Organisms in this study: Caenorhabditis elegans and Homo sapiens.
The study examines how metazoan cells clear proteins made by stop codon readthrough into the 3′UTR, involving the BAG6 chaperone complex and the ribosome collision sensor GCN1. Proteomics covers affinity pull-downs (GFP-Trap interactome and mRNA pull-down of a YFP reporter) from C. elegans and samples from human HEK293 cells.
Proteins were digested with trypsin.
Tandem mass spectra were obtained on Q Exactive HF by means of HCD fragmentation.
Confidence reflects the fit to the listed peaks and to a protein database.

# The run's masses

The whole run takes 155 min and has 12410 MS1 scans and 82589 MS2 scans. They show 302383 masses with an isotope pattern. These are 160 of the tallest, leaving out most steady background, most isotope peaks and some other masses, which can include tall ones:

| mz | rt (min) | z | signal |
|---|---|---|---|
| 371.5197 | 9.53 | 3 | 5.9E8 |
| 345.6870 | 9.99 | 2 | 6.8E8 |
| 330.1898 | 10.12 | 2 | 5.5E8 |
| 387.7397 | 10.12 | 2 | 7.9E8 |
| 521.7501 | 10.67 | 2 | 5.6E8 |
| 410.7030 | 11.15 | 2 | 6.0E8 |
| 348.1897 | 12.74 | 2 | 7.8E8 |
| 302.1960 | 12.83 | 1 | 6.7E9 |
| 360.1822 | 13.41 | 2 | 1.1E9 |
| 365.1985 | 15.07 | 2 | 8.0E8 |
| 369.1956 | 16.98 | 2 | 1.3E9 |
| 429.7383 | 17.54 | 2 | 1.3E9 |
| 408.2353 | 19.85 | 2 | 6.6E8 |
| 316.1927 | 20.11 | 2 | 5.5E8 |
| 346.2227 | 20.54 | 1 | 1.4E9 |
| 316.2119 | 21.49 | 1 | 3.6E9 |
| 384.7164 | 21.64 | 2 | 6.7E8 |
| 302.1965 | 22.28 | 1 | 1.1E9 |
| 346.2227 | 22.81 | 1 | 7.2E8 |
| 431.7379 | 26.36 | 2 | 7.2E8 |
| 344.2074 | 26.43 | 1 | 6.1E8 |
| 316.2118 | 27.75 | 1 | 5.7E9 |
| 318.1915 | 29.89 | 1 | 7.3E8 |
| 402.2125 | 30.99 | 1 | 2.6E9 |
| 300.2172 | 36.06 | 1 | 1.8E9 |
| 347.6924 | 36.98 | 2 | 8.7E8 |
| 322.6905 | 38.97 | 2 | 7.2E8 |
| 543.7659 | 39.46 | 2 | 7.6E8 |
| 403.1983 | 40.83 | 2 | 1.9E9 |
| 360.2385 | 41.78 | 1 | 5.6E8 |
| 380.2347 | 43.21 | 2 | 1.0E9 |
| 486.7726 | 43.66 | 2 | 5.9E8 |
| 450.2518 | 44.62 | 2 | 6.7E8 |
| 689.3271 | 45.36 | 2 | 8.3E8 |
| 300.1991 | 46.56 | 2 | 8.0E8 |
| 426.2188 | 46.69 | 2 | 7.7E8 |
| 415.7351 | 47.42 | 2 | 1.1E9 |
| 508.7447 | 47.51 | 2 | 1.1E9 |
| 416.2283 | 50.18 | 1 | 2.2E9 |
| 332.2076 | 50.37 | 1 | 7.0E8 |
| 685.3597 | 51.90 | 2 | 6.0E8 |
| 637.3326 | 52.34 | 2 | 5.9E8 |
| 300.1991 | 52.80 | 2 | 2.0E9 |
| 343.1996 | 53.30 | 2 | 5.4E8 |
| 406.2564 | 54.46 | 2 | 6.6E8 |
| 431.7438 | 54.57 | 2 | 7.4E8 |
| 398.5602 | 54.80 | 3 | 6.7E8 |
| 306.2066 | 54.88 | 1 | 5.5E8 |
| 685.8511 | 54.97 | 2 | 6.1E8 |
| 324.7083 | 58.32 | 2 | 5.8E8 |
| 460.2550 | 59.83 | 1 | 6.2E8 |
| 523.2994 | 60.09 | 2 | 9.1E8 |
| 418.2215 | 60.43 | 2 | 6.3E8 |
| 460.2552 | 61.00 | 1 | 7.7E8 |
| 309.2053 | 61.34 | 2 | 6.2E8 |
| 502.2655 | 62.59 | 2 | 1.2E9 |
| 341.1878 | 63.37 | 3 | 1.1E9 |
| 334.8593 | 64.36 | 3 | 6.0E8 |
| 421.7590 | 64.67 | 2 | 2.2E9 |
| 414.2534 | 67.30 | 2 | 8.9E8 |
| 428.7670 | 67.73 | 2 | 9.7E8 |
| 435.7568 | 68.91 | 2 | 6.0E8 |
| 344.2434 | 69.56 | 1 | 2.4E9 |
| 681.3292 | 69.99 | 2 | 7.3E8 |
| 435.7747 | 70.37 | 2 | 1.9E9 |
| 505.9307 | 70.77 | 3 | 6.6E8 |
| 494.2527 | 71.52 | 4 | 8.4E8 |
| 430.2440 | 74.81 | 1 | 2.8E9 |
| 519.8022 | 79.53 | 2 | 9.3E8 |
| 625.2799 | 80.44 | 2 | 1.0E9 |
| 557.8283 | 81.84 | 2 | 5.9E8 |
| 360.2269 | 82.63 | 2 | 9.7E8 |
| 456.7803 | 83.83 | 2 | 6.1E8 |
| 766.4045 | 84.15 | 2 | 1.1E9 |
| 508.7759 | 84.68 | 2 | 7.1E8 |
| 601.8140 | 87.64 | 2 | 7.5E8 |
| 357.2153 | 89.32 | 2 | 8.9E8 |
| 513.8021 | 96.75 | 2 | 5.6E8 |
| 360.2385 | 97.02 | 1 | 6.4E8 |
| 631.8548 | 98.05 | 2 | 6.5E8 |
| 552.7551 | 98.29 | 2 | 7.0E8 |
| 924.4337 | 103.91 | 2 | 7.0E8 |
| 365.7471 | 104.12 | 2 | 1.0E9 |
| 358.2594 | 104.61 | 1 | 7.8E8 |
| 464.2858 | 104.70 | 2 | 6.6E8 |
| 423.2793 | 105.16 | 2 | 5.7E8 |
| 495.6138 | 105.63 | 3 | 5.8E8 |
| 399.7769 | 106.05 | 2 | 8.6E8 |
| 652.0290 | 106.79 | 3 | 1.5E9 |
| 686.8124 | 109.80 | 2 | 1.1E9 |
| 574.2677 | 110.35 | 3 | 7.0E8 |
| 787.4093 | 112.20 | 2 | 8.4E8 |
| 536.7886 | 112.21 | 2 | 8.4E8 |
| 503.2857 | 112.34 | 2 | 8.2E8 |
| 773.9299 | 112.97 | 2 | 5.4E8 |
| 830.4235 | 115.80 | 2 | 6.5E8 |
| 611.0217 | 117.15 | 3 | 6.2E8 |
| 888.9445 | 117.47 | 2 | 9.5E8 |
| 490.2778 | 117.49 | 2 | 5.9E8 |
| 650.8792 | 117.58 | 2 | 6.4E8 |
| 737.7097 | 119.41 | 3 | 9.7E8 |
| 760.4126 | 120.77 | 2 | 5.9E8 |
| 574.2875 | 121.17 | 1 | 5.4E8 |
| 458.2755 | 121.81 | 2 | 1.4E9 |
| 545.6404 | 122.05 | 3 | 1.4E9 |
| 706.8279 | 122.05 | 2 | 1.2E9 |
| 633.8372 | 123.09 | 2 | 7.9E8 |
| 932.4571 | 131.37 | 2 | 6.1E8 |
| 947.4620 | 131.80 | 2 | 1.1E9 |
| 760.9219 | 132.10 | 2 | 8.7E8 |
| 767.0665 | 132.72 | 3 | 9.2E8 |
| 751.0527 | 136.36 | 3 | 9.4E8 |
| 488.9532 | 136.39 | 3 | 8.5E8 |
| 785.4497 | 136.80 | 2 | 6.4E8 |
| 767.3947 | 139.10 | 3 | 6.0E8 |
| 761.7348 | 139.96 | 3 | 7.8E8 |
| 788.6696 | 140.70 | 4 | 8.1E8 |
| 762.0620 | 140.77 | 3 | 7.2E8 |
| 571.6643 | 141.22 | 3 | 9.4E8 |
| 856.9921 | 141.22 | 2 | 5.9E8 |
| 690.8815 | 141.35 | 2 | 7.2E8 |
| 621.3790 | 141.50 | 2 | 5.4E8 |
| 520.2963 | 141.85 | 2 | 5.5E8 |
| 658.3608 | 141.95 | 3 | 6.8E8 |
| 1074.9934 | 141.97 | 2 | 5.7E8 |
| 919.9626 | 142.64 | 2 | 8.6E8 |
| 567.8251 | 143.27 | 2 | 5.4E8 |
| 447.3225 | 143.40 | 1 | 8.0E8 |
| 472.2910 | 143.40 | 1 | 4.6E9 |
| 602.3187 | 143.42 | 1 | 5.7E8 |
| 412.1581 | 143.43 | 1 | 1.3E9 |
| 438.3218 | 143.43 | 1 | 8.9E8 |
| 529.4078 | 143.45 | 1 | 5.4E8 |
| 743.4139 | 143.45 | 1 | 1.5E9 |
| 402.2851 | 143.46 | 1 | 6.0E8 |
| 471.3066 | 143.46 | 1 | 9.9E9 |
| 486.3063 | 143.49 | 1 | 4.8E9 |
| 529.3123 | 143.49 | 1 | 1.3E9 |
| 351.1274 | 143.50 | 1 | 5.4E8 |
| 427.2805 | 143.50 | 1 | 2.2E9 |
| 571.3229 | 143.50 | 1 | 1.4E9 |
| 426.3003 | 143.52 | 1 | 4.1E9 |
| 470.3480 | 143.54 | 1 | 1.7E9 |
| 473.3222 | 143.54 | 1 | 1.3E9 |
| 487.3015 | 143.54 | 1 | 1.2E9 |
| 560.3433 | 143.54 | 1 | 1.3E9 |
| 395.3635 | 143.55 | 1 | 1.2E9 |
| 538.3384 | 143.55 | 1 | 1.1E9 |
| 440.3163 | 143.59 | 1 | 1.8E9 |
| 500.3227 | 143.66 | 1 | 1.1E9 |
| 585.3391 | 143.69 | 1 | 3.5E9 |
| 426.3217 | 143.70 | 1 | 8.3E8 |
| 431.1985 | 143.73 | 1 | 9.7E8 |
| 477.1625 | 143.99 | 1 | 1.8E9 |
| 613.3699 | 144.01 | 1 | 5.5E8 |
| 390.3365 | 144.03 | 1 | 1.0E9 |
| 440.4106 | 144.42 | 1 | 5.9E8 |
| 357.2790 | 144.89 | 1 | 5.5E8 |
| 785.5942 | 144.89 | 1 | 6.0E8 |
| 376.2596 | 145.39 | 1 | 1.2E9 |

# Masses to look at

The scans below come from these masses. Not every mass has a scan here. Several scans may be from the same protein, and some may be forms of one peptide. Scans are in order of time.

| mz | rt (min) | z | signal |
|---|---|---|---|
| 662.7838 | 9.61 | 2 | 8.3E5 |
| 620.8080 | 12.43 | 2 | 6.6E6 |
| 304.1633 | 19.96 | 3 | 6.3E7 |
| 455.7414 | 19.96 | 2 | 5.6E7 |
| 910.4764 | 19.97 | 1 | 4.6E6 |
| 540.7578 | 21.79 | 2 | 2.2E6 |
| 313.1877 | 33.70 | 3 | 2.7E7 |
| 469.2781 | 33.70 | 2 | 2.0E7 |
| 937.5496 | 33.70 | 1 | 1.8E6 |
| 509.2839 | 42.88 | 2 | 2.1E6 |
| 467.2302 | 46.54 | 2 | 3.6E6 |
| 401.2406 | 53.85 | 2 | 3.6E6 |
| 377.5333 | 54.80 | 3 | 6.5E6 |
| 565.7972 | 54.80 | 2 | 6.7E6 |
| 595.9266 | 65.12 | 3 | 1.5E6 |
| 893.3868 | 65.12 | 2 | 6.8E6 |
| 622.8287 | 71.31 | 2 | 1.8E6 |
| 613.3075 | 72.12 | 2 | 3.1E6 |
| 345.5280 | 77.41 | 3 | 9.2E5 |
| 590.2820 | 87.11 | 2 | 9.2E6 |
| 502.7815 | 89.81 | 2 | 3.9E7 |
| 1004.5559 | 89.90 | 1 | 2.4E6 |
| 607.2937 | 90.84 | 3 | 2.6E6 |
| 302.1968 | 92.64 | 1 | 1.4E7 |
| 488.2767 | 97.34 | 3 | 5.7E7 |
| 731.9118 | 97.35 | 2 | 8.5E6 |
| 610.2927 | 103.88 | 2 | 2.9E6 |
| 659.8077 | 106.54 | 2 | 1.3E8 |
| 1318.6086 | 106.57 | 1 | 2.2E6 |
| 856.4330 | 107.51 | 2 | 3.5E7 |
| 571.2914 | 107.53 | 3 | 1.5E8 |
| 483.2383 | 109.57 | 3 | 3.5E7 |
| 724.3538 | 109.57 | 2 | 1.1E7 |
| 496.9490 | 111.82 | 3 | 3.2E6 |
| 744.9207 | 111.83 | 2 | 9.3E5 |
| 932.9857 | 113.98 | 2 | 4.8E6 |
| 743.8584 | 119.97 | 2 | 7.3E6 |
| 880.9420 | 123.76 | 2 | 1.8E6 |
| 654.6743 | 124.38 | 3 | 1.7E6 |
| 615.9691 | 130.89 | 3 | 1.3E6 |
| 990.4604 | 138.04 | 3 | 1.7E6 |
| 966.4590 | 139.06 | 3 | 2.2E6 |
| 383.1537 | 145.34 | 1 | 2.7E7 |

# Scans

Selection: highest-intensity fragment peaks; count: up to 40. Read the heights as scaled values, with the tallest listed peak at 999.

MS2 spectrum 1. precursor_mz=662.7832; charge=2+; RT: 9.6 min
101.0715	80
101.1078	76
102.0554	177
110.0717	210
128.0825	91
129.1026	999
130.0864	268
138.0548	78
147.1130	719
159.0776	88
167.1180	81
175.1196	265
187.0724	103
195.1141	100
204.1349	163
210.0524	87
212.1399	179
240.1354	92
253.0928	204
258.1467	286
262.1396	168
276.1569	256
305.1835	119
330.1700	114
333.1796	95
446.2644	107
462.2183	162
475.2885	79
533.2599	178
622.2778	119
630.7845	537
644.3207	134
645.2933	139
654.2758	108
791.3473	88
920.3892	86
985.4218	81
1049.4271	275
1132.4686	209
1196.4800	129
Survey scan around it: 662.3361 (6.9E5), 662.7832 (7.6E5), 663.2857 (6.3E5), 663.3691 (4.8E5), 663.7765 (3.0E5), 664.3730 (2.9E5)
Assigned peaks:
147.1130  y_1 +K
276.1569  y_2 +E
462.2183  y_4 +GE
533.2599  y_5 +A
791.3473  y_7 +EE
920.3892  y_8 +E
1196.4800  y_10 +M(ox)E
1049.4271  b_9
129.1026  y_1-H2O
130.0864  y_1-NH3
258.1467  y_2-H2O
1132.4686  y_10-CH4SO
212.1399  b_2-CH4SO
985.4218  b_9-CH4SO
101.1078  a_1
630.7845  p-CH4SO++
654.2758  p-NH3++
102.0554  E immonium
First choice: KM(ox)EEEEAGEEK (confidence 99%)

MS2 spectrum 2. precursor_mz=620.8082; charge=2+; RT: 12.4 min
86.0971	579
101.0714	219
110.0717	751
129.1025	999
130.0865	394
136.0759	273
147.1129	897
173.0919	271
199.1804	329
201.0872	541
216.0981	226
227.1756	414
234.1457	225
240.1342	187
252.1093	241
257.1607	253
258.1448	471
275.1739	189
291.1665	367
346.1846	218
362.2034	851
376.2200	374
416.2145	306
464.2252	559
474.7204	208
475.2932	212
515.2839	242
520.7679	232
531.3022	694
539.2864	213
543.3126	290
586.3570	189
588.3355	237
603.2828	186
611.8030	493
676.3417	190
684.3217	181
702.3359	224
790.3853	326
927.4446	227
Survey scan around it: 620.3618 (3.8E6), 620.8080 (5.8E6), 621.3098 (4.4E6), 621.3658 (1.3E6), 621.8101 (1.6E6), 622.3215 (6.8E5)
Assigned peaks:
147.1129  y_1 +K
676.3417  y_6
790.3853  y_7 +N
927.4446  y_8 +H
464.2252  y_8++
520.7679  y_9++ +L
201.0872  b_2 +AE
129.1025  y_1-H2O
130.0865  y_1-NH3
173.0919  a_2
611.8030  p-H2O++
86.0971  L/I immonium
110.0717  H immonium
First choice: AELHNETMPAK (confidence 70%)

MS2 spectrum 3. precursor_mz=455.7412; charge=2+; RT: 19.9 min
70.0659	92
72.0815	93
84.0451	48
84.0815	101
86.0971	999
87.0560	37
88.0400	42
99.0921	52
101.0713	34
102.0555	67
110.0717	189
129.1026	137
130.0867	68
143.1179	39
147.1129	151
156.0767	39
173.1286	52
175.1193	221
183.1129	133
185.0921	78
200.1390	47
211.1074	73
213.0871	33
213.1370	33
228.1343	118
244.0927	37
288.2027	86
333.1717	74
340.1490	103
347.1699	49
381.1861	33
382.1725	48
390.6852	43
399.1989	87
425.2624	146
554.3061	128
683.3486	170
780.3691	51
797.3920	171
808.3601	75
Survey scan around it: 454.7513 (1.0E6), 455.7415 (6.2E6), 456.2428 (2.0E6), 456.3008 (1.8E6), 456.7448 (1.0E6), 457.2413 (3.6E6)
Assigned peaks:
175.1193  y_1 +R
288.2027  y_2 +L
425.2624  y_3 +H
554.3061  y_4 +E
683.3486  y_5 +E
797.3920  y_6 +N
399.1989  y_6++
228.1343  b_2 +LN
333.1717  y_5-H2O++
780.3691  y_6-NH3
390.6852  y_6-NH3++
211.1074  b_2-NH3
340.1490  b_3-NH3
200.1390  a_2
244.0927  internal NE
84.0451  E-H2O immonium
86.0971  L/I immonium
87.0560  N immonium
102.0555  E immonium
110.0717  H immonium
First choice: LNEEHLR (confidence 99%)

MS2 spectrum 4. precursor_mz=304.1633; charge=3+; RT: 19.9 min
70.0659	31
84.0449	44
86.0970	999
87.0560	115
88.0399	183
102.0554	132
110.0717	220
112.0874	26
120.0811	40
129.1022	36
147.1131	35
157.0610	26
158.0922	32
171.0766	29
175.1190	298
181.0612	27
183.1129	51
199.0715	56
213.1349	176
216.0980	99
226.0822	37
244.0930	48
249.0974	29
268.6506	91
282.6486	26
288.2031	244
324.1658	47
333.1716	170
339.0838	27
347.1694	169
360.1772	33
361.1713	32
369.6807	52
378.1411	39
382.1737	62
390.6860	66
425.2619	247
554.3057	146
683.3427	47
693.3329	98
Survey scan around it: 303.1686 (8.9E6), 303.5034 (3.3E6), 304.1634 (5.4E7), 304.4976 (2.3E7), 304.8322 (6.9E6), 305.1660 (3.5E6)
Same neutral mass as scan 3, in a different charge state and at about the same time. The peaks in common include scan 3's y_1, y_2, y_3, y_4 and y_5.
Assigned peaks:
175.1190  y_1 +R
288.2031  y_2 +L
425.2619  y_3 +H
213.1349  y_3++
554.3057  y_4 +E
683.3427  y_5 +E
158.0922  y_1-NH3
268.6506  y_4-H2O++
333.1716  y_5-H2O++
390.6860  y_6-NH3++
216.0980  internal NE-CO
226.0822  internal NE-H2O
244.0930  internal NE
84.0449  E-H2O immonium
86.0970  L/I immonium
87.0560  N immonium
102.0554  E immonium
110.0717  H immonium
112.0874  R-NH3 immonium
First choice: LNEEHLR (confidence 99%)

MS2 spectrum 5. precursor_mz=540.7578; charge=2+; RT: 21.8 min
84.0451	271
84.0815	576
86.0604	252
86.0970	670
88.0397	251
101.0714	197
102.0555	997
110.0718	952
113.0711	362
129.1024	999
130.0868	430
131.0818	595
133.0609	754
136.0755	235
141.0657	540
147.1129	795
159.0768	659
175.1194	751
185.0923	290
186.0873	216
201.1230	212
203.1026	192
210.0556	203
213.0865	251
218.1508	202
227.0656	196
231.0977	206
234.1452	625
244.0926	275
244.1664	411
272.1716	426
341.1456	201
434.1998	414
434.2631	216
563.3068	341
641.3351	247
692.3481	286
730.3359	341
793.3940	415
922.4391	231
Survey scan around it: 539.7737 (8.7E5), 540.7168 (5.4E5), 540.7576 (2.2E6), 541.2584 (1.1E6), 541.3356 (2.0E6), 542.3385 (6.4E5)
Assigned peaks:
147.1129  y_1 +K
234.1452  y_2 +S
434.2631  y_4 +SL
563.3068  y_5 +E
692.3481  y_6 +E
793.3940  y_7 +T
922.4391  y_8 +E
159.0768  b_2 +GT
129.1024  y_1-H2O
130.0868  y_1-NH3
141.0657  b_2-H2O
131.0818  a_2
84.0451  E-H2O immonium
84.0815  K-NH3 immonium
86.0970  L/I immonium
102.0555  E immonium
First choice: GTETEESLSK (confidence 99%)

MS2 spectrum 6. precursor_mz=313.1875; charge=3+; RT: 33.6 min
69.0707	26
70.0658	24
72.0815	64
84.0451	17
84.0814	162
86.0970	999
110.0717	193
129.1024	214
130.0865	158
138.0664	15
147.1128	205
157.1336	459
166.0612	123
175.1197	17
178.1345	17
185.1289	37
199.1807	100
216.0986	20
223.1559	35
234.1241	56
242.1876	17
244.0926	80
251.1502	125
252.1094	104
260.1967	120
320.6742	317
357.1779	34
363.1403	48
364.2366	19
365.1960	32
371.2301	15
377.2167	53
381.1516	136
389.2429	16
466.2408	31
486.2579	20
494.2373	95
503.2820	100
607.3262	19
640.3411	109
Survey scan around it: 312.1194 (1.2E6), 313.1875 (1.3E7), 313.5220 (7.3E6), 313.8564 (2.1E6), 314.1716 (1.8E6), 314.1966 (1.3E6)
Assigned peaks:
147.1128  y_1 +K
260.1967  y_2 +L
389.2429  y_3 +E
503.2820  y_4 +N
640.3411  y_5 +H
320.6742  y_5++
377.2167  y_6++ +I
185.1289  b_2 +AI
129.1024  y_1-H2O
130.0865  y_1-NH3
242.1876  y_2-H2O
371.2301  y_3-H2O
486.2579  y_4-NH3
157.1336  a_2
216.0986  internal NE-CO
223.1559  internal IH-CO
244.0926  internal NE
251.1502  internal IH
252.1094  internal HN
357.1779  internal NEL
363.1403  internal HNE-H2O
364.2366  internal IIH
365.1960  internal IHN
381.1516  internal HNE
494.2373  internal IHNE
84.0451  E-H2O immonium
84.0814  K-NH3 immonium
86.0970  L/I immonium
110.0717  H immonium
First choice: AIIHNELK (confidence 99%)

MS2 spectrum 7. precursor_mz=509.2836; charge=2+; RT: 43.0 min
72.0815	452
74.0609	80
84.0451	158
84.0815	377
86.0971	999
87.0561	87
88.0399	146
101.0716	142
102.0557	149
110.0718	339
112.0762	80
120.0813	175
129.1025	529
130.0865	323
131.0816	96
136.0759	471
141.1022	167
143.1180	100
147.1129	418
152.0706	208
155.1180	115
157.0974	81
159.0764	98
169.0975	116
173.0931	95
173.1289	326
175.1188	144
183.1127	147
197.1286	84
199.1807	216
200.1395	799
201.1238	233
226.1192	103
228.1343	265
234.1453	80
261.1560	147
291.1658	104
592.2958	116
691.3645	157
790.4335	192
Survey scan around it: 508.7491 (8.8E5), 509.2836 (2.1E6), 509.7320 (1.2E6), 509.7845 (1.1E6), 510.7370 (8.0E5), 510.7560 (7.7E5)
Assigned peaks:
147.1129  y_1 +K
234.1453  y_2 +S
291.1658  y_3 +G
592.2958  y_6 +TAE
691.3645  y_7 +V
790.4335  y_8 +V
228.1343  b_2 +NI
129.1025  y_1-H2O
130.0865  y_1-NH3
87.0561  a_1
200.1395  a_2
173.0931  internal TA
173.1289  internal VT-CO
183.1127  internal VT-H2O
201.1238  internal VT
72.0815  V immonium
74.0609  T immonium
84.0451  E-H2O immonium
84.0815  K-NH3 immonium
86.0971  L/I immonium
102.0557  E immonium
First choice: NIVVTAEGSK (confidence 99%)

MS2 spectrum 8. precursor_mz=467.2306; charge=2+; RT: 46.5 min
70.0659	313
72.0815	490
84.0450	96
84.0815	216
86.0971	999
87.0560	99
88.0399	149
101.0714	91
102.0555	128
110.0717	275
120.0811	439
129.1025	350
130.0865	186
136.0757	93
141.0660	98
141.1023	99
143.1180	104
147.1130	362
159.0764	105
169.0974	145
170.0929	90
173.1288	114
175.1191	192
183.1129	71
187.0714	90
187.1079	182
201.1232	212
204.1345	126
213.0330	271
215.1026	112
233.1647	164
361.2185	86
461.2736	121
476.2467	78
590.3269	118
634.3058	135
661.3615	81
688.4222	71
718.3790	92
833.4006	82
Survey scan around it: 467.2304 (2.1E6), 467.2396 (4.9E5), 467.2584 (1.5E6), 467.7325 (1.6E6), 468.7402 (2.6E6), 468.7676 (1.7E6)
Assigned peaks:
147.1130  y_1 +K
204.1345  y_2 +G
634.3058  y_6
187.0714  b_2 +AD
129.1025  y_1-H2O
130.0865  y_1-NH3
187.1079  y_2-NH3
159.0764  a_2
84.0815  K-NH3 immonium
86.0971  L/I immonium
88.0399  D immonium
First choice: ADLSLDDGK (confidence 99%)

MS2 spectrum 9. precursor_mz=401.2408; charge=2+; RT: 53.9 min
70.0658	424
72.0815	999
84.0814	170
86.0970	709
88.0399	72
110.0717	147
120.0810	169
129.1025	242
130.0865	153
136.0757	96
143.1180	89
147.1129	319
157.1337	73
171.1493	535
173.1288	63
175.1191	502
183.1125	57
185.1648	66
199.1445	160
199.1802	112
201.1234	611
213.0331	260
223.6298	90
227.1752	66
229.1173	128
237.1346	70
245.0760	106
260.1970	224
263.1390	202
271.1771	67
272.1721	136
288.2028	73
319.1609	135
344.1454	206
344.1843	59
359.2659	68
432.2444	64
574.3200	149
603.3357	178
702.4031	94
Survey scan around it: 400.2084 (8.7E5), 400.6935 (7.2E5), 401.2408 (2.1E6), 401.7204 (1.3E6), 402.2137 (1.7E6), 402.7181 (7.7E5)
Assigned peaks:
147.1129  y_1 +K
260.1970  y_2 +L
359.2659  y_3 +V
603.3357  y_5 +ED
702.4031  y_6 +V
199.1445  b_2 +VV
129.1025  y_1-H2O
130.0865  y_1-NH3
171.1493  a_2
201.1234  internal VE-CO
229.1173  internal VE
245.0760  internal ED
344.1454  internal VED
72.0815  V immonium
84.0814  K-NH3 immonium
86.0970  L/I immonium
88.0399  D immonium
First choice: VVEDVLK (confidence 98%)

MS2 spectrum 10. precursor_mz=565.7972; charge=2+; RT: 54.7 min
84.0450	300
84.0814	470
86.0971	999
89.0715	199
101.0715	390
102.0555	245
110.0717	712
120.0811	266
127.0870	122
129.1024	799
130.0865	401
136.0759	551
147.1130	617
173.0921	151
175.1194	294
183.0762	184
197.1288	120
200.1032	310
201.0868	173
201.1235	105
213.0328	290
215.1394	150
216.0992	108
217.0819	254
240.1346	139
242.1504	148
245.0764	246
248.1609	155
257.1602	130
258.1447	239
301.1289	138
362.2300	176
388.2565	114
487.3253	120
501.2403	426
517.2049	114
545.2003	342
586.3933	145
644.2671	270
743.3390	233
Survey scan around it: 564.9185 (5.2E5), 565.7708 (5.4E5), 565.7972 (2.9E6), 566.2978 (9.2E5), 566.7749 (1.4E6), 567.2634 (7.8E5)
Assigned peaks:
147.1130  y_1 +K
388.2565  y_3 +LQ
487.3253  y_4 +V
586.3933  y_5 +V
362.2300  y_6++ +H
245.0764  b_2 +DE
545.2003  b_4 +YH
644.2671  b_5 +V
743.3390  b_6 +V
129.1024  y_1-H2O
130.0865  y_1-NH3
257.1602  y_2-H2O
258.1447  y_2-NH3
217.0819  a_2
517.2049  a_4
242.1504  internal LQ
301.1289  internal YH
84.0450  E-H2O immonium
84.0814  K-NH3 immonium
86.0971  L/I immonium
101.0715  Q immonium
102.0555  E immonium
110.0717  H immonium
136.0759  Y immonium
First choice: DEYHVVLQK (confidence 99%)

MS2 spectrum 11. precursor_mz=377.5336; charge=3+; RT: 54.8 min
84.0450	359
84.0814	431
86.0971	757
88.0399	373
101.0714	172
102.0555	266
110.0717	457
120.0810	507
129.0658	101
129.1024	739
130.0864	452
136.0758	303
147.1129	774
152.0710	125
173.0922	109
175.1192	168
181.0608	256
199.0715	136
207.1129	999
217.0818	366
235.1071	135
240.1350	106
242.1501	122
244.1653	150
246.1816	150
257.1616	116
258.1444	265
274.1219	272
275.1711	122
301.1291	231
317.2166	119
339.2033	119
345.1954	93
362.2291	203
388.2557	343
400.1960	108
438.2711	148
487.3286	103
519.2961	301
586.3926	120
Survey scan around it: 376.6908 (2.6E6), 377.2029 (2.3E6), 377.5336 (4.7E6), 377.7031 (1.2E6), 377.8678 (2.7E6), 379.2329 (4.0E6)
Same neutral mass as scan 10, at another charge and at about the same time. The peaks in common include scan 10's y_1, y_3, y_4, y_5 and y_6++.
Assigned peaks:
147.1129  y_1 +K
275.1711  y_2 +Q
388.2557  y_3 +L
487.3286  y_4 +V
244.1653  y_4++
586.3926  y_5 +V
362.2291  y_6++ +H
129.1024  y_1-H2O
130.0864  y_1-NH3
257.1616  y_2-H2O
258.1444  y_2-NH3
88.0399  a_1
217.0818  a_2
242.1501  internal LQ
301.1291  internal YH
400.1960  internal YHV
84.0450  E-H2O immonium
84.0814  K-NH3 immonium
86.0971  L/I immonium
101.0714  Q immonium
102.0555  E immonium
110.0717  H immonium
136.0758  Y immonium
First choice: DEYHVVLQK (confidence 99%)

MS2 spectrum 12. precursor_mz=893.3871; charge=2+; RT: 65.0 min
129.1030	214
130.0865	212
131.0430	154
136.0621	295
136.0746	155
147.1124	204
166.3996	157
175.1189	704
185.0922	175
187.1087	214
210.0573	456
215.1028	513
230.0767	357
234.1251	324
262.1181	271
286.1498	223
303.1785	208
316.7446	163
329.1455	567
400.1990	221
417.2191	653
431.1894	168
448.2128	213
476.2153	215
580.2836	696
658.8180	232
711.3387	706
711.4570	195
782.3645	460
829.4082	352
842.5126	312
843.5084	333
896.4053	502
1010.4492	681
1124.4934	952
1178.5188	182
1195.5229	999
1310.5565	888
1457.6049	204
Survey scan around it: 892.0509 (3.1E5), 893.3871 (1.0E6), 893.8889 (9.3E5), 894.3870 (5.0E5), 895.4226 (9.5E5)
Assigned peaks:
175.1189  y_1 +R
303.1785  y_2 +Q
417.2191  y_3 +N
580.2836  y_4 +Y
782.3645  y_6 +AM
896.4053  y_7 +N
1010.4492  y_8 +N
1124.4934  y_9 +N
1195.5229  y_10 +A
1310.5565  y_11 +D
215.1028  b_2 +VD
329.1455  b_3 +N
476.2153  b_4 +F
286.1498  y_2-NH3
400.1990  y_3-NH3
187.1087  a_2
230.0767  internal DN
234.1251  internal NF-CO
262.1181  internal NF
136.0746  Y immonium
First choice: VDNFDANNNAMYNQR (confidence 99%)

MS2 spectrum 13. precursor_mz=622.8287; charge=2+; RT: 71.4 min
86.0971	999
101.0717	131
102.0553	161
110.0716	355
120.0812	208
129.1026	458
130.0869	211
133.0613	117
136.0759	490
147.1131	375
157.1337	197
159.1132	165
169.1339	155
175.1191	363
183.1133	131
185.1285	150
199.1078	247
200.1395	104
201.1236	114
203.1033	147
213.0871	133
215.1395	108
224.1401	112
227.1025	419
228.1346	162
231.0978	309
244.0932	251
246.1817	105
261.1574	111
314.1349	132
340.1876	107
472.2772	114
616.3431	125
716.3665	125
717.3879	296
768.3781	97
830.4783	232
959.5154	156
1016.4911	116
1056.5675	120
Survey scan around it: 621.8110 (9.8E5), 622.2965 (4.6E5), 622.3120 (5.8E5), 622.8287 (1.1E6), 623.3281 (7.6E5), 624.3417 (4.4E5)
Assigned peaks:
175.1191  y_1 +R
616.3431  y_5
717.3879  y_6 +T
830.4783  y_7 +I
959.5154  y_8 +E
1056.5675  y_9 +P
314.1349  internal SPE
340.1876  internal PEI
86.0971  L/I immonium
101.0717  Q immonium
102.0553  E immonium
First choice: TSPEITAIEQR (confidence 99%)

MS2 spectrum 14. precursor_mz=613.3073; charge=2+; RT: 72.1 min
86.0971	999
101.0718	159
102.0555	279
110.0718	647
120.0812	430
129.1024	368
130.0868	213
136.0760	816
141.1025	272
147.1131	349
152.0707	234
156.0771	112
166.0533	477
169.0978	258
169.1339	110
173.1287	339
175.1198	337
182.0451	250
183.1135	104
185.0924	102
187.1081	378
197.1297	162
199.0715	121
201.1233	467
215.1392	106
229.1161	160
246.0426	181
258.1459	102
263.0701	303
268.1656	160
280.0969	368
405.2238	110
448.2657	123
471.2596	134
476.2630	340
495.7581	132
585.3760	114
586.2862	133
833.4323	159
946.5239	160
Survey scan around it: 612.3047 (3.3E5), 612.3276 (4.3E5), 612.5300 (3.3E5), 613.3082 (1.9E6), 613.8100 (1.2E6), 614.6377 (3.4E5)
Assigned peaks:
166.0533  y_1 +M(ox)
280.0969  y_2 +N
169.0978  b_2 +AP
268.1656  b_3 +V
476.2630  b_5 +AH
833.4323  b_8 +PPY
946.5239  b_9 +I
102.0555  y_1-CH4SO
263.0701  y_2-NH3
141.1025  a_2
448.2657  a_5
169.1339  internal PV-CO
197.1297  internal PV
405.2238  internal PVAH
471.2596  internal PPYI
86.0971  L/I immonium
110.0718  H immonium
136.0760  Y immonium
First choice: APVAHPPYINM(ox) (confidence 99%)

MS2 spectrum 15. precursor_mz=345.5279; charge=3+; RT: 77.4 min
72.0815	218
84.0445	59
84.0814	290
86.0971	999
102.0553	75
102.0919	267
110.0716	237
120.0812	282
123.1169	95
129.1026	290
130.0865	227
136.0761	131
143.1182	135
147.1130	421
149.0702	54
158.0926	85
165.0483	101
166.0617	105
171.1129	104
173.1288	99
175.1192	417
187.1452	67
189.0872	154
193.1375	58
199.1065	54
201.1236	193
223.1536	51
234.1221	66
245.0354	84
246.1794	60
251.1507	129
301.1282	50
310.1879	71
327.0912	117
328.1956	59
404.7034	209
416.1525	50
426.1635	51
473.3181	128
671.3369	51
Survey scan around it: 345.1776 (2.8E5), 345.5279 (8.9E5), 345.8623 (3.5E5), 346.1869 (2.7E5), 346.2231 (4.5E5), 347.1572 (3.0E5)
Assigned peaks:
147.1130  y_1 +K
246.1794  y_2 +V
671.3369  y_5 +YDF
404.7034  y_6++ +H
129.1026  y_1-H2O
130.0865  y_1-NH3
223.1536  internal IH-CO
251.1507  internal IH
301.1282  internal HY
426.1635  internal YDF
72.0815  V immonium
84.0814  K-NH3 immonium
86.0971  L/I immonium
110.0716  H immonium
120.0812  F immonium
136.0761  Y immonium
First choice: LIHYDFVK (confidence 98%)

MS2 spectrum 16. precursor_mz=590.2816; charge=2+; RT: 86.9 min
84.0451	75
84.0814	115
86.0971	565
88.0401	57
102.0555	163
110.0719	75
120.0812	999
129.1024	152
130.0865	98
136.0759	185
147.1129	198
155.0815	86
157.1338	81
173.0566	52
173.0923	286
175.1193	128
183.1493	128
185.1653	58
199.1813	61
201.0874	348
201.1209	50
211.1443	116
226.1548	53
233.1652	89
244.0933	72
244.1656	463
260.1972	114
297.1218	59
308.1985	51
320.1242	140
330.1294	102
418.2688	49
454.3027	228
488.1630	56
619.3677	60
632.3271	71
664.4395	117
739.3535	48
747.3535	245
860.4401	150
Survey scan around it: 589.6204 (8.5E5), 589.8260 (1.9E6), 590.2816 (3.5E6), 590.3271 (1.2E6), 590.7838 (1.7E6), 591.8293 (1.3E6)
Assigned peaks:
147.1129  y_1 +K
260.1972  y_2 +L
632.3271  y_5 +QED
747.3535  y_6 +D
860.4401  y_7 +I
173.0566  b_2 +DG
320.1242  b_3 +F
129.1024  y_1-H2O
130.0865  y_1-NH3
88.0401  a_1
244.0933  internal DQ
488.1630  internal DQED
84.0451  E-H2O immonium
84.0814  K-NH3 immonium
86.0971  L/I immonium
102.0555  E immonium
120.0812  F immonium
First choice: DGFIDQEDLK (confidence 99%)

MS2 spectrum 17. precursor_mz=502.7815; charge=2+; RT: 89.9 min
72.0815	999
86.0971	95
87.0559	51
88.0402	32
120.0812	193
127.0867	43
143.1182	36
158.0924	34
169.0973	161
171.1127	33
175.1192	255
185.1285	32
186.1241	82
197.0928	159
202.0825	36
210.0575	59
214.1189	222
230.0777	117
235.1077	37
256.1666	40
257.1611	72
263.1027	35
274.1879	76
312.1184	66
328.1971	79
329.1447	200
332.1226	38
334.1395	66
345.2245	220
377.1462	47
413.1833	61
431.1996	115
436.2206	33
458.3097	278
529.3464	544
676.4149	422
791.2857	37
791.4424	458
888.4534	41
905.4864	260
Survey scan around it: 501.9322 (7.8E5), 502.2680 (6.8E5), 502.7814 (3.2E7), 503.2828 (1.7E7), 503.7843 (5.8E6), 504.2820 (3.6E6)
Assigned peaks:
175.1192  y_1 +R
274.1879  y_2 +V
345.2245  y_3 +A
458.3097  y_4 +L
529.3464  y_5 +A
676.4149  y_6 +F
791.4424  y_7 +D
905.4864  y_8 +N
214.1189  b_2 +VN
329.1447  b_3 +D
158.0924  y_1-NH3
257.1611  y_2-NH3
328.1971  y_3-NH3
888.4534  y_8-NH3
197.0928  b_2-NH3
312.1184  b_3-NH3
186.1241  a_2
143.1182  internal AV-CO
171.1127  internal AV
185.1285  internal AL
202.0825  internal ND-CO
230.0777  internal ND
235.1077  internal DF-CO
256.1666  internal ALA
263.1027  internal DF
334.1395  internal DFA
377.1462  internal NDF
72.0815  V immonium
86.0971  L/I immonium
87.0559  N immonium
88.0402  D immonium
120.0812  F immonium
First choice: VNDFALAVR (confidence 99%)

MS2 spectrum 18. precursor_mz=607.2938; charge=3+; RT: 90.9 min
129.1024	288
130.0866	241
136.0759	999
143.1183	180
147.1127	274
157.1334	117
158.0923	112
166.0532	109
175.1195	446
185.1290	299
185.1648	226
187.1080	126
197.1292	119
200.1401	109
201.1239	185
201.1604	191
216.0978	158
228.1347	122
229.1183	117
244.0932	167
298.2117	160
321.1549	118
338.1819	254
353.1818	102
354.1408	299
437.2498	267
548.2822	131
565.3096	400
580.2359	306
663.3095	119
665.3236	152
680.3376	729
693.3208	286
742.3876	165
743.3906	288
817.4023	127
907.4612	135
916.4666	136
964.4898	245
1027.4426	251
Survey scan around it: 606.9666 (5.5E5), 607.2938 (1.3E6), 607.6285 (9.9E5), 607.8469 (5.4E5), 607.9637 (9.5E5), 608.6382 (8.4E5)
Assigned peaks:
175.1195  y_1 +R
338.1819  y_2 +Y
437.2498  y_3 +V
565.3096  y_4 +Q
680.3376  y_5 +D
907.4612  y_8 +GGL
964.4898  y_9 +G
354.1408  b_3 +SEH
580.2359  b_5 +PE
693.3208  b_6 +I
1027.4426  b_10
158.0923  y_1-NH3
321.1549  y_2-NH3
548.2822  y_4-NH3
663.3095  y_5-NH3
665.3236  a_6
200.1401  internal QV-CO
201.1239  internal LD-CO
216.0978  internal DQ-CO
228.1347  internal QV
229.1183  internal LD
244.0932  internal DQ
136.0759  Y immonium
First choice: SEHPEIYGGGLDQVYR (confidence 99%)

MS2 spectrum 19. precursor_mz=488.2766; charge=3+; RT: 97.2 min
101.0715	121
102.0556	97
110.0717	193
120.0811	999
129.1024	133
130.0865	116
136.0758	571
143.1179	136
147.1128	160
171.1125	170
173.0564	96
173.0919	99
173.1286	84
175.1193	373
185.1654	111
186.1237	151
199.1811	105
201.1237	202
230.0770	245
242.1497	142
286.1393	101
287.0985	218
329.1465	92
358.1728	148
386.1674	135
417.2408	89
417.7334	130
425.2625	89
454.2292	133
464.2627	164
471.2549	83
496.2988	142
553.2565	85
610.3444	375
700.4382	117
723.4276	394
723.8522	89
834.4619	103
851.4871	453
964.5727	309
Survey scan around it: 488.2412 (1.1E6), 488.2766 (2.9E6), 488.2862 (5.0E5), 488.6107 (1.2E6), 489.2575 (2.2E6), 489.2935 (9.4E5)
Assigned peaks:
175.1193  y_1 +R
425.2625  y_3 +HL
496.2988  y_4 +A
610.3444  y_5 +N
723.4276  y_6 +I
851.4871  y_7 +Q
964.5727  y_8 +I
171.1125  b_2 +LG
286.1393  b_3 +D
834.4619  y_7-NH3
417.7334  y_7-NH3++
143.1179  a_2
287.0985  internal GDN
329.1465  internal DNV
386.1674  internal GDNV
101.0715  Q immonium
110.0717  H immonium
First choice: LGDNVIQINAHLR (confidence 99%)

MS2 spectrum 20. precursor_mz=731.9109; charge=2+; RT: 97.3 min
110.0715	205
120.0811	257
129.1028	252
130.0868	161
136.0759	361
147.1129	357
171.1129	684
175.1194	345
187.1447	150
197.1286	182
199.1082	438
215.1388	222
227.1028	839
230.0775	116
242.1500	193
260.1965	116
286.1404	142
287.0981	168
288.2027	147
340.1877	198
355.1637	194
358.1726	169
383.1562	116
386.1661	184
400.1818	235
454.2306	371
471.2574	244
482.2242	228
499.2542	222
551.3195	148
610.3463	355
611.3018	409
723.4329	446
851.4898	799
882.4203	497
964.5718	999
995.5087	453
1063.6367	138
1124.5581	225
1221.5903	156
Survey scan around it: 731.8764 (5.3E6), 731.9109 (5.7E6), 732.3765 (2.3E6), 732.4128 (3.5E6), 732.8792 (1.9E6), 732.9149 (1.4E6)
Same neutral mass as scan 19, at another charge and at about the same time. Recurring here: scan 19's b_2, b_3, y_1, y_5, y_6, y_7 and y_8.
Assigned peaks:
175.1194  y_1 +R
288.2027  y_2 +L
610.3463  y_5 +NAH
723.4329  y_6 +I
851.4898  y_7 +Q
964.5718  y_8 +I
1063.6367  y_9 +V
171.1129  b_2 +LG
286.1404  b_3 +D
400.1818  b_4 +N
499.2542  b_5 +V
383.1562  b_4-NH3
482.2242  b_5-NH3
471.2574  a_5
230.0775  internal DN
287.0981  internal GDN
386.1661  internal GDNV
110.0715  H immonium
First choice: LGDNVIQINAHLR (confidence 99%)
Probable second peptide in the scan: IGAPEISEDQYIK [z=2] - y_1 147.1129, b_3 242.1500, y_2 260.1965, y_4 551.3195, y_7 882.4203, y_8 995.5087

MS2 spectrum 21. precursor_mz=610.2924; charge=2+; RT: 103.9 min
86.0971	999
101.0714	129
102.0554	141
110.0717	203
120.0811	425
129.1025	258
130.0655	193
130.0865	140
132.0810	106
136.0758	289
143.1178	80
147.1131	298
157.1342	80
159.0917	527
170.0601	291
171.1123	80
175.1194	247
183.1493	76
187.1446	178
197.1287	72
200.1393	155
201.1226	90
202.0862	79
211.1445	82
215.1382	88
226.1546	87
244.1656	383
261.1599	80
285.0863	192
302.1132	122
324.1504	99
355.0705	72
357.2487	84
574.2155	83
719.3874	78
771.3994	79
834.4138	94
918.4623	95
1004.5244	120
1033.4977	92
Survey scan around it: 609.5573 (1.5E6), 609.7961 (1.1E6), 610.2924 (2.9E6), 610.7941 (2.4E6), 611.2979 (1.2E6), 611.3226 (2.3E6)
Assigned peaks:
147.1131  y_1 +K
244.1656  y_2 +P
357.2487  y_3 +L
771.3994  y_7
918.4623  y_8 +F
1033.4977  y_9 +D
302.1132  b_2 +WD
129.1025  y_1-H2O
130.0865  y_1-NH3
226.1546  y_2-H2O
183.1493  internal LP-CO
211.1445  internal LP
86.0971  L/I immonium
101.0714  Q immonium
120.0811  F immonium
159.0917  W immonium
First choice: WDFNQGDLPK (confidence 99%)

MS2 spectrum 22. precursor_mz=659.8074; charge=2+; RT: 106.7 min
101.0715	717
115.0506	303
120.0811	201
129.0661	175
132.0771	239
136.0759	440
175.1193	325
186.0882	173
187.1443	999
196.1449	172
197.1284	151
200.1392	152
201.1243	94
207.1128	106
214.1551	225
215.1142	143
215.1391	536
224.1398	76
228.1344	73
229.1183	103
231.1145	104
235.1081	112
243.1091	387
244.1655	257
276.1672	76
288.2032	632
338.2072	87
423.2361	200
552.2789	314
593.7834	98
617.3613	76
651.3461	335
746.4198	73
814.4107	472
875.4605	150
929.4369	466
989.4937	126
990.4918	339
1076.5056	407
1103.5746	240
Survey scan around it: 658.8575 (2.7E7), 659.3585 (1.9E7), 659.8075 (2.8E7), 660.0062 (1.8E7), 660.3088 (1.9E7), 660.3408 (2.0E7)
Assigned peaks:
175.1193  y_1 +R
276.1672  y_2 +T
423.2361  y_3 +F
552.2789  y_4 +E
651.3461  y_5 +V
814.4107  y_6 +Y
929.4369  y_7 +D
1076.5056  y_8 +F
115.0506  b_2 +GG
243.1091  b_3 +Q
593.7834  y_9-H2O++
215.1142  a_3
186.0882  internal GQ
201.1243  internal VE-CO
229.1183  internal VE
101.0715  Q immonium
120.0811  F immonium
136.0759  Y immonium
First choice: GGQFDYVEFTR (confidence 99%)

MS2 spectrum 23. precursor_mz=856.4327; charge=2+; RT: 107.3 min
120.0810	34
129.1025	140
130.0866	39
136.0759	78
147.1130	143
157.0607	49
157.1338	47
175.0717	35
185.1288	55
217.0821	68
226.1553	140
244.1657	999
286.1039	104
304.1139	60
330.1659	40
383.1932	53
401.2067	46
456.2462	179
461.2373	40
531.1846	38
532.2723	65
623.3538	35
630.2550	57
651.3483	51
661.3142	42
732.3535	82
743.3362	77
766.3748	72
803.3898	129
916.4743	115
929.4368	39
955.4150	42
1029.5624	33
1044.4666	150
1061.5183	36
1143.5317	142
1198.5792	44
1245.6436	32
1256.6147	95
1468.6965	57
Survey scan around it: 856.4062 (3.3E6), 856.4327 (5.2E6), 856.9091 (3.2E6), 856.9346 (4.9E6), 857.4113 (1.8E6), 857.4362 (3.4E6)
Assigned peaks:
147.1130  y_1 +K
244.1657  y_2 +P
456.2462  y_4 +PD
1061.5183  y_9
1198.5792  y_10 +H
185.1288  b_2 +AL
401.2067  b_4 +SE
651.3483  b_6 +LH
766.3748  b_7 +D
929.4368  b_8 +Y
1044.4666  b_9 +D
1143.5317  b_10 +V
1256.6147  b_11 +I
1468.6965  b_13 +PD
129.1025  y_1-H2O
130.0866  y_1-NH3
226.1553  y_2-H2O
383.1932  b_4-H2O
157.1338  a_2
623.3538  a_6
217.0821  internal SE
330.1659  internal LSE
531.1846  internal HDYD
136.0759  Y immonium
First choice: ALSELHDYDVIPDPK (confidence 99%)

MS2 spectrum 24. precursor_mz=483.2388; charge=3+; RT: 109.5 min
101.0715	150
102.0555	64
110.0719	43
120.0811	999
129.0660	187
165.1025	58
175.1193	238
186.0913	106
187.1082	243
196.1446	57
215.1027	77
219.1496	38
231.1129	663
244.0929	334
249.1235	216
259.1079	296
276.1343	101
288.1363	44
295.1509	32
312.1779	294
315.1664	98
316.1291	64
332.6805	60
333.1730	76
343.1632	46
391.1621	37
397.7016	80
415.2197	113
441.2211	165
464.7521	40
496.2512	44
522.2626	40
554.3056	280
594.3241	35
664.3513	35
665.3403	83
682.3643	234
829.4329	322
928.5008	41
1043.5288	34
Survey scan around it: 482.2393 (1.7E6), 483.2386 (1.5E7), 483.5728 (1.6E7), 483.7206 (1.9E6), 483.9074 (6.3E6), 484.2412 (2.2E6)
Assigned peaks:
175.1193  y_1 +R
312.1779  y_2 +H
441.2211  y_3 +E
554.3056  y_4 +L
682.3643  y_5 +Q
829.4329  y_6 +F
415.2197  y_6++
928.5008  y_7 +V
464.7521  y_7++
1043.5288  y_8 +D
522.2626  y_8++
295.1509  y_2-NH3
664.3513  y_5-H2O
665.3403  y_5-NH3
332.6805  y_5-H2O++
333.1730  y_5-NH3++
259.1079  b_2-H2O
316.1291  b_3-H2O
102.0555  a_1
249.1235  a_2
129.0660  internal GA
187.1082  internal DV-CO
215.1027  internal DV
244.0929  internal GAD
276.1343  internal FQ
343.1632  internal GADV
391.1621  internal FGAD
101.0715  Q immonium
110.0719  H immonium
120.0811  F immonium
First choice: EFGADVFQLEHR (confidence 99%)

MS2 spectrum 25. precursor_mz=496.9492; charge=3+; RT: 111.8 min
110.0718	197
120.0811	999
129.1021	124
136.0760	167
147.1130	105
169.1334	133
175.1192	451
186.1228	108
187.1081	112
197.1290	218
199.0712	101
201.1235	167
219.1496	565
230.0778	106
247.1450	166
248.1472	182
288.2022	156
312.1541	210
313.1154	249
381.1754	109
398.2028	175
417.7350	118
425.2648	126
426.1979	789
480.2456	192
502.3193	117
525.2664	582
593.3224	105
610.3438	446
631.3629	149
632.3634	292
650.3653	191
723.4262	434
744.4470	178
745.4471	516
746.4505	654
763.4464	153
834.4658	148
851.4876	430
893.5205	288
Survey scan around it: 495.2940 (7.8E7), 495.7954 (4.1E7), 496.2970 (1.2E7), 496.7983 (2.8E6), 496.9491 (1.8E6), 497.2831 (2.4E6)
Against scan 19, this peptide measures about 26.02 Da heavier. Recurring here: that scan's y_1, y_3, y_5, y_6 and y_7. Moved by the same mass: scan 19's b_2 to 197.1290, b_3 to 312.1541.
Assigned peaks:
175.1192  y_1 +R
288.2022  y_2 +L
425.2648  y_3 +H
610.3438  y_5 +NA
723.4262  y_6 +I
851.4876  y_7 +Q
197.1290  b_2 +(+26)-LG
312.1541  b_3 +D
426.1979  b_4 +N
525.2664  b_5 +V
593.3224  y_5-NH3
834.4658  y_7-NH3
417.7350  y_7-NH3++
169.1334  a_2
398.2028  a_4
230.0778  internal DN
110.0718  H immonium
First choice: (+26)-LGDNVIQINAHLR (confidence 90%)

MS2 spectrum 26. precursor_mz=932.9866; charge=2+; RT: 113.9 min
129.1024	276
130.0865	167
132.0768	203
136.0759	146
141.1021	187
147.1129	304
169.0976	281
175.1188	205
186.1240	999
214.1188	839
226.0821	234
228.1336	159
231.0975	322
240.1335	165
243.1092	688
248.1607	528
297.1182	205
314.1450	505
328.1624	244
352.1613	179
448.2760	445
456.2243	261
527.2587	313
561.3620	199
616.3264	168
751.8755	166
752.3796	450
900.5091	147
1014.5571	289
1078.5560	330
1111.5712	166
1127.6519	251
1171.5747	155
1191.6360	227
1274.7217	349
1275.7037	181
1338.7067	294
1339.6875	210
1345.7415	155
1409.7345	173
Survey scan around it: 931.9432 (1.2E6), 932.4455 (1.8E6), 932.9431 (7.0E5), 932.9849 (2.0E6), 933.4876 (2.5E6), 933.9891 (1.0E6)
Assigned peaks:
147.1129  y_1 +K
248.1607  y_2 +T
448.2760  y_4 +SL
561.3620  y_5 +L
1078.5560  y_9
1191.6360  y_10 +L
1338.7067  y_11 +F
1409.7345  y_12 +A
214.1188  b_2 +NV
328.1624  b_3 +N
456.2243  b_4 +Q
527.2587  b_5 +A
129.1024  y_1-H2O
130.0865  y_1-NH3
1014.5571  y_9-CH4SO
1345.7415  y_12-CH4SO
186.1240  a_2
228.1336  internal LN
243.1092  internal NQ
314.1450  internal NQA
First choice: NVNQAFLNM(ox)QQLSLTK (confidence 99%)

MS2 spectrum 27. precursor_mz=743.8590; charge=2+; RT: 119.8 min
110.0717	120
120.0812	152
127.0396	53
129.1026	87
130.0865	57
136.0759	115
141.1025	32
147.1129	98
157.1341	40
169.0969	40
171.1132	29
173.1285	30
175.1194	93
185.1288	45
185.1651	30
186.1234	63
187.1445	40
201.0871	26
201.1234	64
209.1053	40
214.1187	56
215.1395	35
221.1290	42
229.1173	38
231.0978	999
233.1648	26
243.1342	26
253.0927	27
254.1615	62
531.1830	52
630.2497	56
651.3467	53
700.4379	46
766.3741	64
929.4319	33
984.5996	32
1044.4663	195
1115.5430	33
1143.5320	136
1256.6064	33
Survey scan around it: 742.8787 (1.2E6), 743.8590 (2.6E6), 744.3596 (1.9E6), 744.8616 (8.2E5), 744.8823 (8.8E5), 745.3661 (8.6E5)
Relative to scan 23, this peptide measures about 225.15 Da lighter. The peaks in common include scan 23's b_2, b_6, b_7, b_8, b_9, b_10 and b_11. Shifted by that mass: scan 23's y_4 to 231.0978 (y_2 here).
Assigned peaks:
231.0978  y_2 +PD
185.1288  b_2 +AL
651.3467  b_6
766.3741  b_7 +D
929.4319  b_8 +Y
1044.4663  b_9 +D
1143.5320  b_10 +V
1256.6064  b_11 +I
157.1341  a_2
1115.5430  a_10
173.1285  internal LS-CO
201.1234  internal LS
215.1395  internal EL-CO
243.1342  internal EL
253.0927  internal HD
531.1830  internal HDYD
110.0717  H immonium
136.0759  Y immonium
First choice: ALSELHDYDVIPD (confidence 99%)

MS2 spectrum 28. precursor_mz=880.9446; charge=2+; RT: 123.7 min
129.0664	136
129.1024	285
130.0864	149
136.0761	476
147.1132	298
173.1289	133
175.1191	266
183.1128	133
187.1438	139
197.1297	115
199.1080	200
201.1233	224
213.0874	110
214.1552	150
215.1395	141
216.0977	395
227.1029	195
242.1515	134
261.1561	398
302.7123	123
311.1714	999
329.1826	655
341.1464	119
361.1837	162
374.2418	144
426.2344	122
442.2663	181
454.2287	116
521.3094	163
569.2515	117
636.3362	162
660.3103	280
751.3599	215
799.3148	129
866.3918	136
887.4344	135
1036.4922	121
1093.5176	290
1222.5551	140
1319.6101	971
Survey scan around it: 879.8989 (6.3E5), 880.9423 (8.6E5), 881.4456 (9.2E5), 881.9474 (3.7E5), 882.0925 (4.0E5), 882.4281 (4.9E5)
Assigned peaks:
147.1132  y_1 +K
261.1561  y_3 +GG
374.2418  y_4 +I
521.3094  y_5 +F
636.3362  y_6 +D
751.3599  y_7 +D
866.3918  y_8 +D
1036.4922  y_10 +GI
1093.5176  y_11 +G
1222.5551  y_12 +E
1319.6101  y_13 +P
660.3103  y_13++
201.1233  b_2 +IS
329.1826  b_3 +Q
442.2663  b_4 +L
129.1024  y_1-H2O
130.0864  y_1-NH3
183.1128  b_2-H2O
311.1714  b_3-H2O
173.1289  a_2
199.1080  internal PE-CO
214.1552  internal QL-CO
216.0977  internal SQ
227.1029  internal PE
242.1515  internal QL
341.1464  internal PEGG
426.2344  internal SQLP
454.2287  internal PEGGI
First choice: ISQLPEGGIDDDFIGGK (confidence 99%)

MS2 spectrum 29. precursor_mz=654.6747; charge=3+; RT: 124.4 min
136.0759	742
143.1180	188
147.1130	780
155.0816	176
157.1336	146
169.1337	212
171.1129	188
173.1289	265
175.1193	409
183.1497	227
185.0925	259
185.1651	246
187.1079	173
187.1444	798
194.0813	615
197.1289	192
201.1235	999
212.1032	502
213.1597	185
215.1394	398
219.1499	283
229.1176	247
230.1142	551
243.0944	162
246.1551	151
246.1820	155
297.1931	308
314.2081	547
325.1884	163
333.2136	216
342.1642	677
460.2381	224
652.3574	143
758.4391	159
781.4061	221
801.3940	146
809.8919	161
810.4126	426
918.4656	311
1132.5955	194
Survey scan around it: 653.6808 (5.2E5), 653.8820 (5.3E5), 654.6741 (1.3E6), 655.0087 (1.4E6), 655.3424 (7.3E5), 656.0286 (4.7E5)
Assigned peaks:
147.1130  y_1 +K
246.1820  y_2 +V
333.2136  y_3 +S
781.4061  y_7
918.4656  y_8 +H
1132.5955  y_10 +TL
809.8919  y_15++
230.1142  b_3 +GAT
801.3940  y_15-NH3++
212.1032  b_3-H2O
325.1884  b_4-H2O
First choice: GATLSNDGLTLHFDSVSVK selected as M+1 (confidence 90%)

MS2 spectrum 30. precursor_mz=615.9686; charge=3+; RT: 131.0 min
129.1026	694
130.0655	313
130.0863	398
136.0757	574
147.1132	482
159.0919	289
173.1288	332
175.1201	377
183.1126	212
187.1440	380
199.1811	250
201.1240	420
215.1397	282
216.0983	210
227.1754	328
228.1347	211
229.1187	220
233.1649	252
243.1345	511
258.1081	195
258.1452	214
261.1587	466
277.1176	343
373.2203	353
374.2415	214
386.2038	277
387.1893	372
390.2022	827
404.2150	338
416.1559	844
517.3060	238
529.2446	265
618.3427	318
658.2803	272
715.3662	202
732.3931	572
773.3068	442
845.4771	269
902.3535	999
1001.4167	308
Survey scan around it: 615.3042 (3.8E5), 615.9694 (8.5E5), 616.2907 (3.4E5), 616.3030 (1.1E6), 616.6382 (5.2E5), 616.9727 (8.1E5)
Assigned peaks:
147.1132  y_1 +K
404.2150  y_3 +QE
517.3060  y_4 +I
618.3427  y_5 +T
732.3931  y_6 +N
845.4771  y_7 +L
416.1559  b_3 +DYH
529.2446  b_4 +L
658.2803  b_5 +E
773.3068  b_6 +D
902.3535  b_7 +E
1001.4167  b_8 +V
129.1026  y_1-H2O
130.0863  y_1-NH3
258.1452  y_2-H2O
130.0655  y_2-NH3++
386.2038  y_3-H2O
387.1893  y_3-NH3
715.3662  y_6-NH3
187.1440  internal TI-CO
201.1240  internal EV-CO
215.1397  internal TI
216.0983  internal NT
228.1347  internal LN
229.1187  internal EV
243.1345  internal LE
258.1081  internal QE
136.0757  Y immonium
First choice: DYHLEDEVLNTIQEK (confidence 99%)

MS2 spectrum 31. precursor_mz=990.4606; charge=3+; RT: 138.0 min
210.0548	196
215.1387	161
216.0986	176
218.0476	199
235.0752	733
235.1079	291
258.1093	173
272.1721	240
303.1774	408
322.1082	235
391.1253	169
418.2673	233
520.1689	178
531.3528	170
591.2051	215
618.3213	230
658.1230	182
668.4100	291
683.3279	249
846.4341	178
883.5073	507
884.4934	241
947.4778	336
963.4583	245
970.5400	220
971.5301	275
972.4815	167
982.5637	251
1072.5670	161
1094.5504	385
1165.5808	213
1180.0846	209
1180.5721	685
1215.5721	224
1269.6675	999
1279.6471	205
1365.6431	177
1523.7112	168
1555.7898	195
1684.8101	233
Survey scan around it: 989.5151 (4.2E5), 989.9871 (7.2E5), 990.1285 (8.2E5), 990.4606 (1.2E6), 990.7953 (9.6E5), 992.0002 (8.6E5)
Assigned peaks: -
First choice: none found

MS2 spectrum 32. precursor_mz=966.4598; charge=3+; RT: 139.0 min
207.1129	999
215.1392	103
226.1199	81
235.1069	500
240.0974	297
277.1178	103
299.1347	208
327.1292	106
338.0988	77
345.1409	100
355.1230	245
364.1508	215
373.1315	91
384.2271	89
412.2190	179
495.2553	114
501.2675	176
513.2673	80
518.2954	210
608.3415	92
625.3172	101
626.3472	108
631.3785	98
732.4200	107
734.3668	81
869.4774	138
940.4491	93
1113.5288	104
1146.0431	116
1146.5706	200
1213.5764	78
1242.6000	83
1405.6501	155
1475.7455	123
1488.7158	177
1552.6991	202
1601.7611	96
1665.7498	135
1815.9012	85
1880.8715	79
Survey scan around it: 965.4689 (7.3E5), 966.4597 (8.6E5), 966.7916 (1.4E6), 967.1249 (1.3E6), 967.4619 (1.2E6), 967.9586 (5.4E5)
Assigned peaks:
518.2954  y_5
631.3785  y_6 +I
732.4200  y_7 +T
869.4774  y_8 +H
1113.5288  y_10 +ED
1242.6000  y_11 +E
1405.6501  y_12 +Y
1552.6991  y_13 +M(ox)
1665.7498  y_14 +I
940.4491  y_16++ +TL
1146.0431  y_20++
235.1069  b_2 +SF
364.1508  b_3 +E
501.2675  y_5-NH3
1815.9012  y_16-CH4SO
207.1129  a_2
215.1392  internal LT
277.1178  internal FE
299.1347  internal PSN
355.1230  internal EQD-H2O
373.1315  internal EQD
412.2190  internal PSNL
513.2673  internal PSNLT
626.3472  internal PSNLTL
First choice: SFEQDPSNLTLIM(ox)YEEDHTIGNSIK (confidence 99%)

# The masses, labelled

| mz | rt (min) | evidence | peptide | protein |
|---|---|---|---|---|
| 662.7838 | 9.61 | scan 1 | KM(ox)EEEEAGEEK | U3 small nucleolar ribonucleoprotein protein MPP10 (Q9XW58) |
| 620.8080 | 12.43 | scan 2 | AELHNETMPAK (uncertain) | rig-4, if the peptide is right |
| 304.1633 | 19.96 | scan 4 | LNEEHLR | mlc-4 |
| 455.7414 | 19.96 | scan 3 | LNEEHLR | mlc-4 |
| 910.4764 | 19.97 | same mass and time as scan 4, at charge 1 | LNEEHLR | mlc-4 |
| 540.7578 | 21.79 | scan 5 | GTETEESLSK | guk-1 |
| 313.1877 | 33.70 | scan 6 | AIIHNELK | C26B9.5 |
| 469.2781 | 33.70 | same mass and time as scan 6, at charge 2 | AIIHNELK | C26B9.5 |
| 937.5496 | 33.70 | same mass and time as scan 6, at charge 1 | AIIHNELK | C26B9.5 |
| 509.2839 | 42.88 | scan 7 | NIVVTAEGSK | rig-4 |
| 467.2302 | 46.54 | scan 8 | ADLSLDDGK | U3 small nucleolar ribonucleoprotein protein MPP10 (Q9XW58) |
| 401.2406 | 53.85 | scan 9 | VVEDVLK | C26B9.5 |
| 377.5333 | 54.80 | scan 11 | DEYHVVLQK | hmg-5 |
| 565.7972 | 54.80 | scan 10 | DEYHVVLQK | hmg-5 |
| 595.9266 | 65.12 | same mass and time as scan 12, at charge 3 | VDNFDANNNAMYNQR | C26B9.5 |
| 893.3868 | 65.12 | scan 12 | VDNFDANNNAMYNQR | C26B9.5 |
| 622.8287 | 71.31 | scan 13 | TSPEITAIEQR | WSN domain-containing protein (O01777) |
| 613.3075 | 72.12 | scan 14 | APVAHPPYINM(ox) | his-24 |
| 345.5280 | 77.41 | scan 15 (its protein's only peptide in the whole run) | LIHYDFVK | panl-2 (rests on one peptide) |
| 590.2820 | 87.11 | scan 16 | DGFIDQEDLK | mlc-4 |
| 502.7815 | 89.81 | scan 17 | VNDFALAVR | cox-5A |
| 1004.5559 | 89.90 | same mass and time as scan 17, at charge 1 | VNDFALAVR | cox-5A |
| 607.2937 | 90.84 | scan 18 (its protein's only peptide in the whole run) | SEHPEIYGGGLDQVYR | cah-3 (rests on one peptide) |
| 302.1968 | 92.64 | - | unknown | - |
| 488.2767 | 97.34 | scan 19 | LGDNVIQINAHLR | his-24 |
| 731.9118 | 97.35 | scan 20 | LGDNVIQINAHLR | his-24 |
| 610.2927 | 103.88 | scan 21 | WDFNQGDLPK | him-4 |
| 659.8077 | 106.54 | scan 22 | GGQFDYVEFTR | mlc-4 |
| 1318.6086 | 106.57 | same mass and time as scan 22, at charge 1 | GGQFDYVEFTR | mlc-4 |
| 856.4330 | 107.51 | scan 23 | ALSELHDYDVIPDPK | cox-5A |
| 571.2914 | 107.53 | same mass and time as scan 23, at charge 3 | ALSELHDYDVIPDPK | cox-5A |
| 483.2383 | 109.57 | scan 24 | EFGADVFQLEHR | C26B9.5 |
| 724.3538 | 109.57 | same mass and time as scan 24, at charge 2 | EFGADVFQLEHR | C26B9.5 |
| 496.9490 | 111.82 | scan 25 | (+26)-LGDNVIQINAHLR | his-24 |
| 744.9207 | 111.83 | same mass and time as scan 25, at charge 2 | (+26)-LGDNVIQINAHLR | his-24 |
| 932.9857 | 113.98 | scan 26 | NVNQAFLNM(ox)QQLSLTK | C26B9.5 |
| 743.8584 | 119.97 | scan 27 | ALSELHDYDVIPD | cox-5A |
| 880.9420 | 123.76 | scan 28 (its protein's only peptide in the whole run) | ISQLPEGGIDDDFIGGK | ekl-4 (rests on one peptide) |
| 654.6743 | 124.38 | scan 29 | GATLSNDGLTLHFDSVSVK selected as M+1 | him-4 |
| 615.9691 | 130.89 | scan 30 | DYHLEDEVLNTIQEK | him-4 |
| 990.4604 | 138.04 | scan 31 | unknown | - |
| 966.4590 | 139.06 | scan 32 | SFEQDPSNLTLIM(ox)YEEDHTIGNSIK | rpac-19 |
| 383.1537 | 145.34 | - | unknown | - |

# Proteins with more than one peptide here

- Scans 1 and 8: 2 peptides of U3 small nucleolar ribonucleoprotein protein MPP10 (CELE_Y75B8A.7, Q9XW58). These scans cover residues 165-175 and 275-283 of its 648 residues.
- Scans 3, 4, 16 and 22: 3 peptides of Myosin regulatory light chain (mlc-4, Q09510). These scans cover residues 44-53, 118-124 and 150-160 of its 172 residues.
- Scans 6, 9, 12, 24 and 26: 5 peptides of Serine protease K12H4.7 (C26B9.5, Q18198). These scans cover residues 65-79, 121-132, 223-229, 238-253 and 503-510 of its 516 residues.
- Scans 14, 19, 20 and 25: 2 peptides of Histone 24 (his-24, P10771). These scans cover residues 34-44 and 73-85 of its 208 residues.
- Scans 17, 23 and 27: 3 peptides of Cytochrome c oxidase subunit 5A, mitochondrial (cox-5A, P55954). These scans cover residues 65-79 and 91-99 of its 174 residues.
- Scans 21, 29 and 30: 3 peptides of Hemicentin (him-4, G5EG33). These scans cover residues 144-158, 1598-1616 and 1949-1958 of its 5198 residues.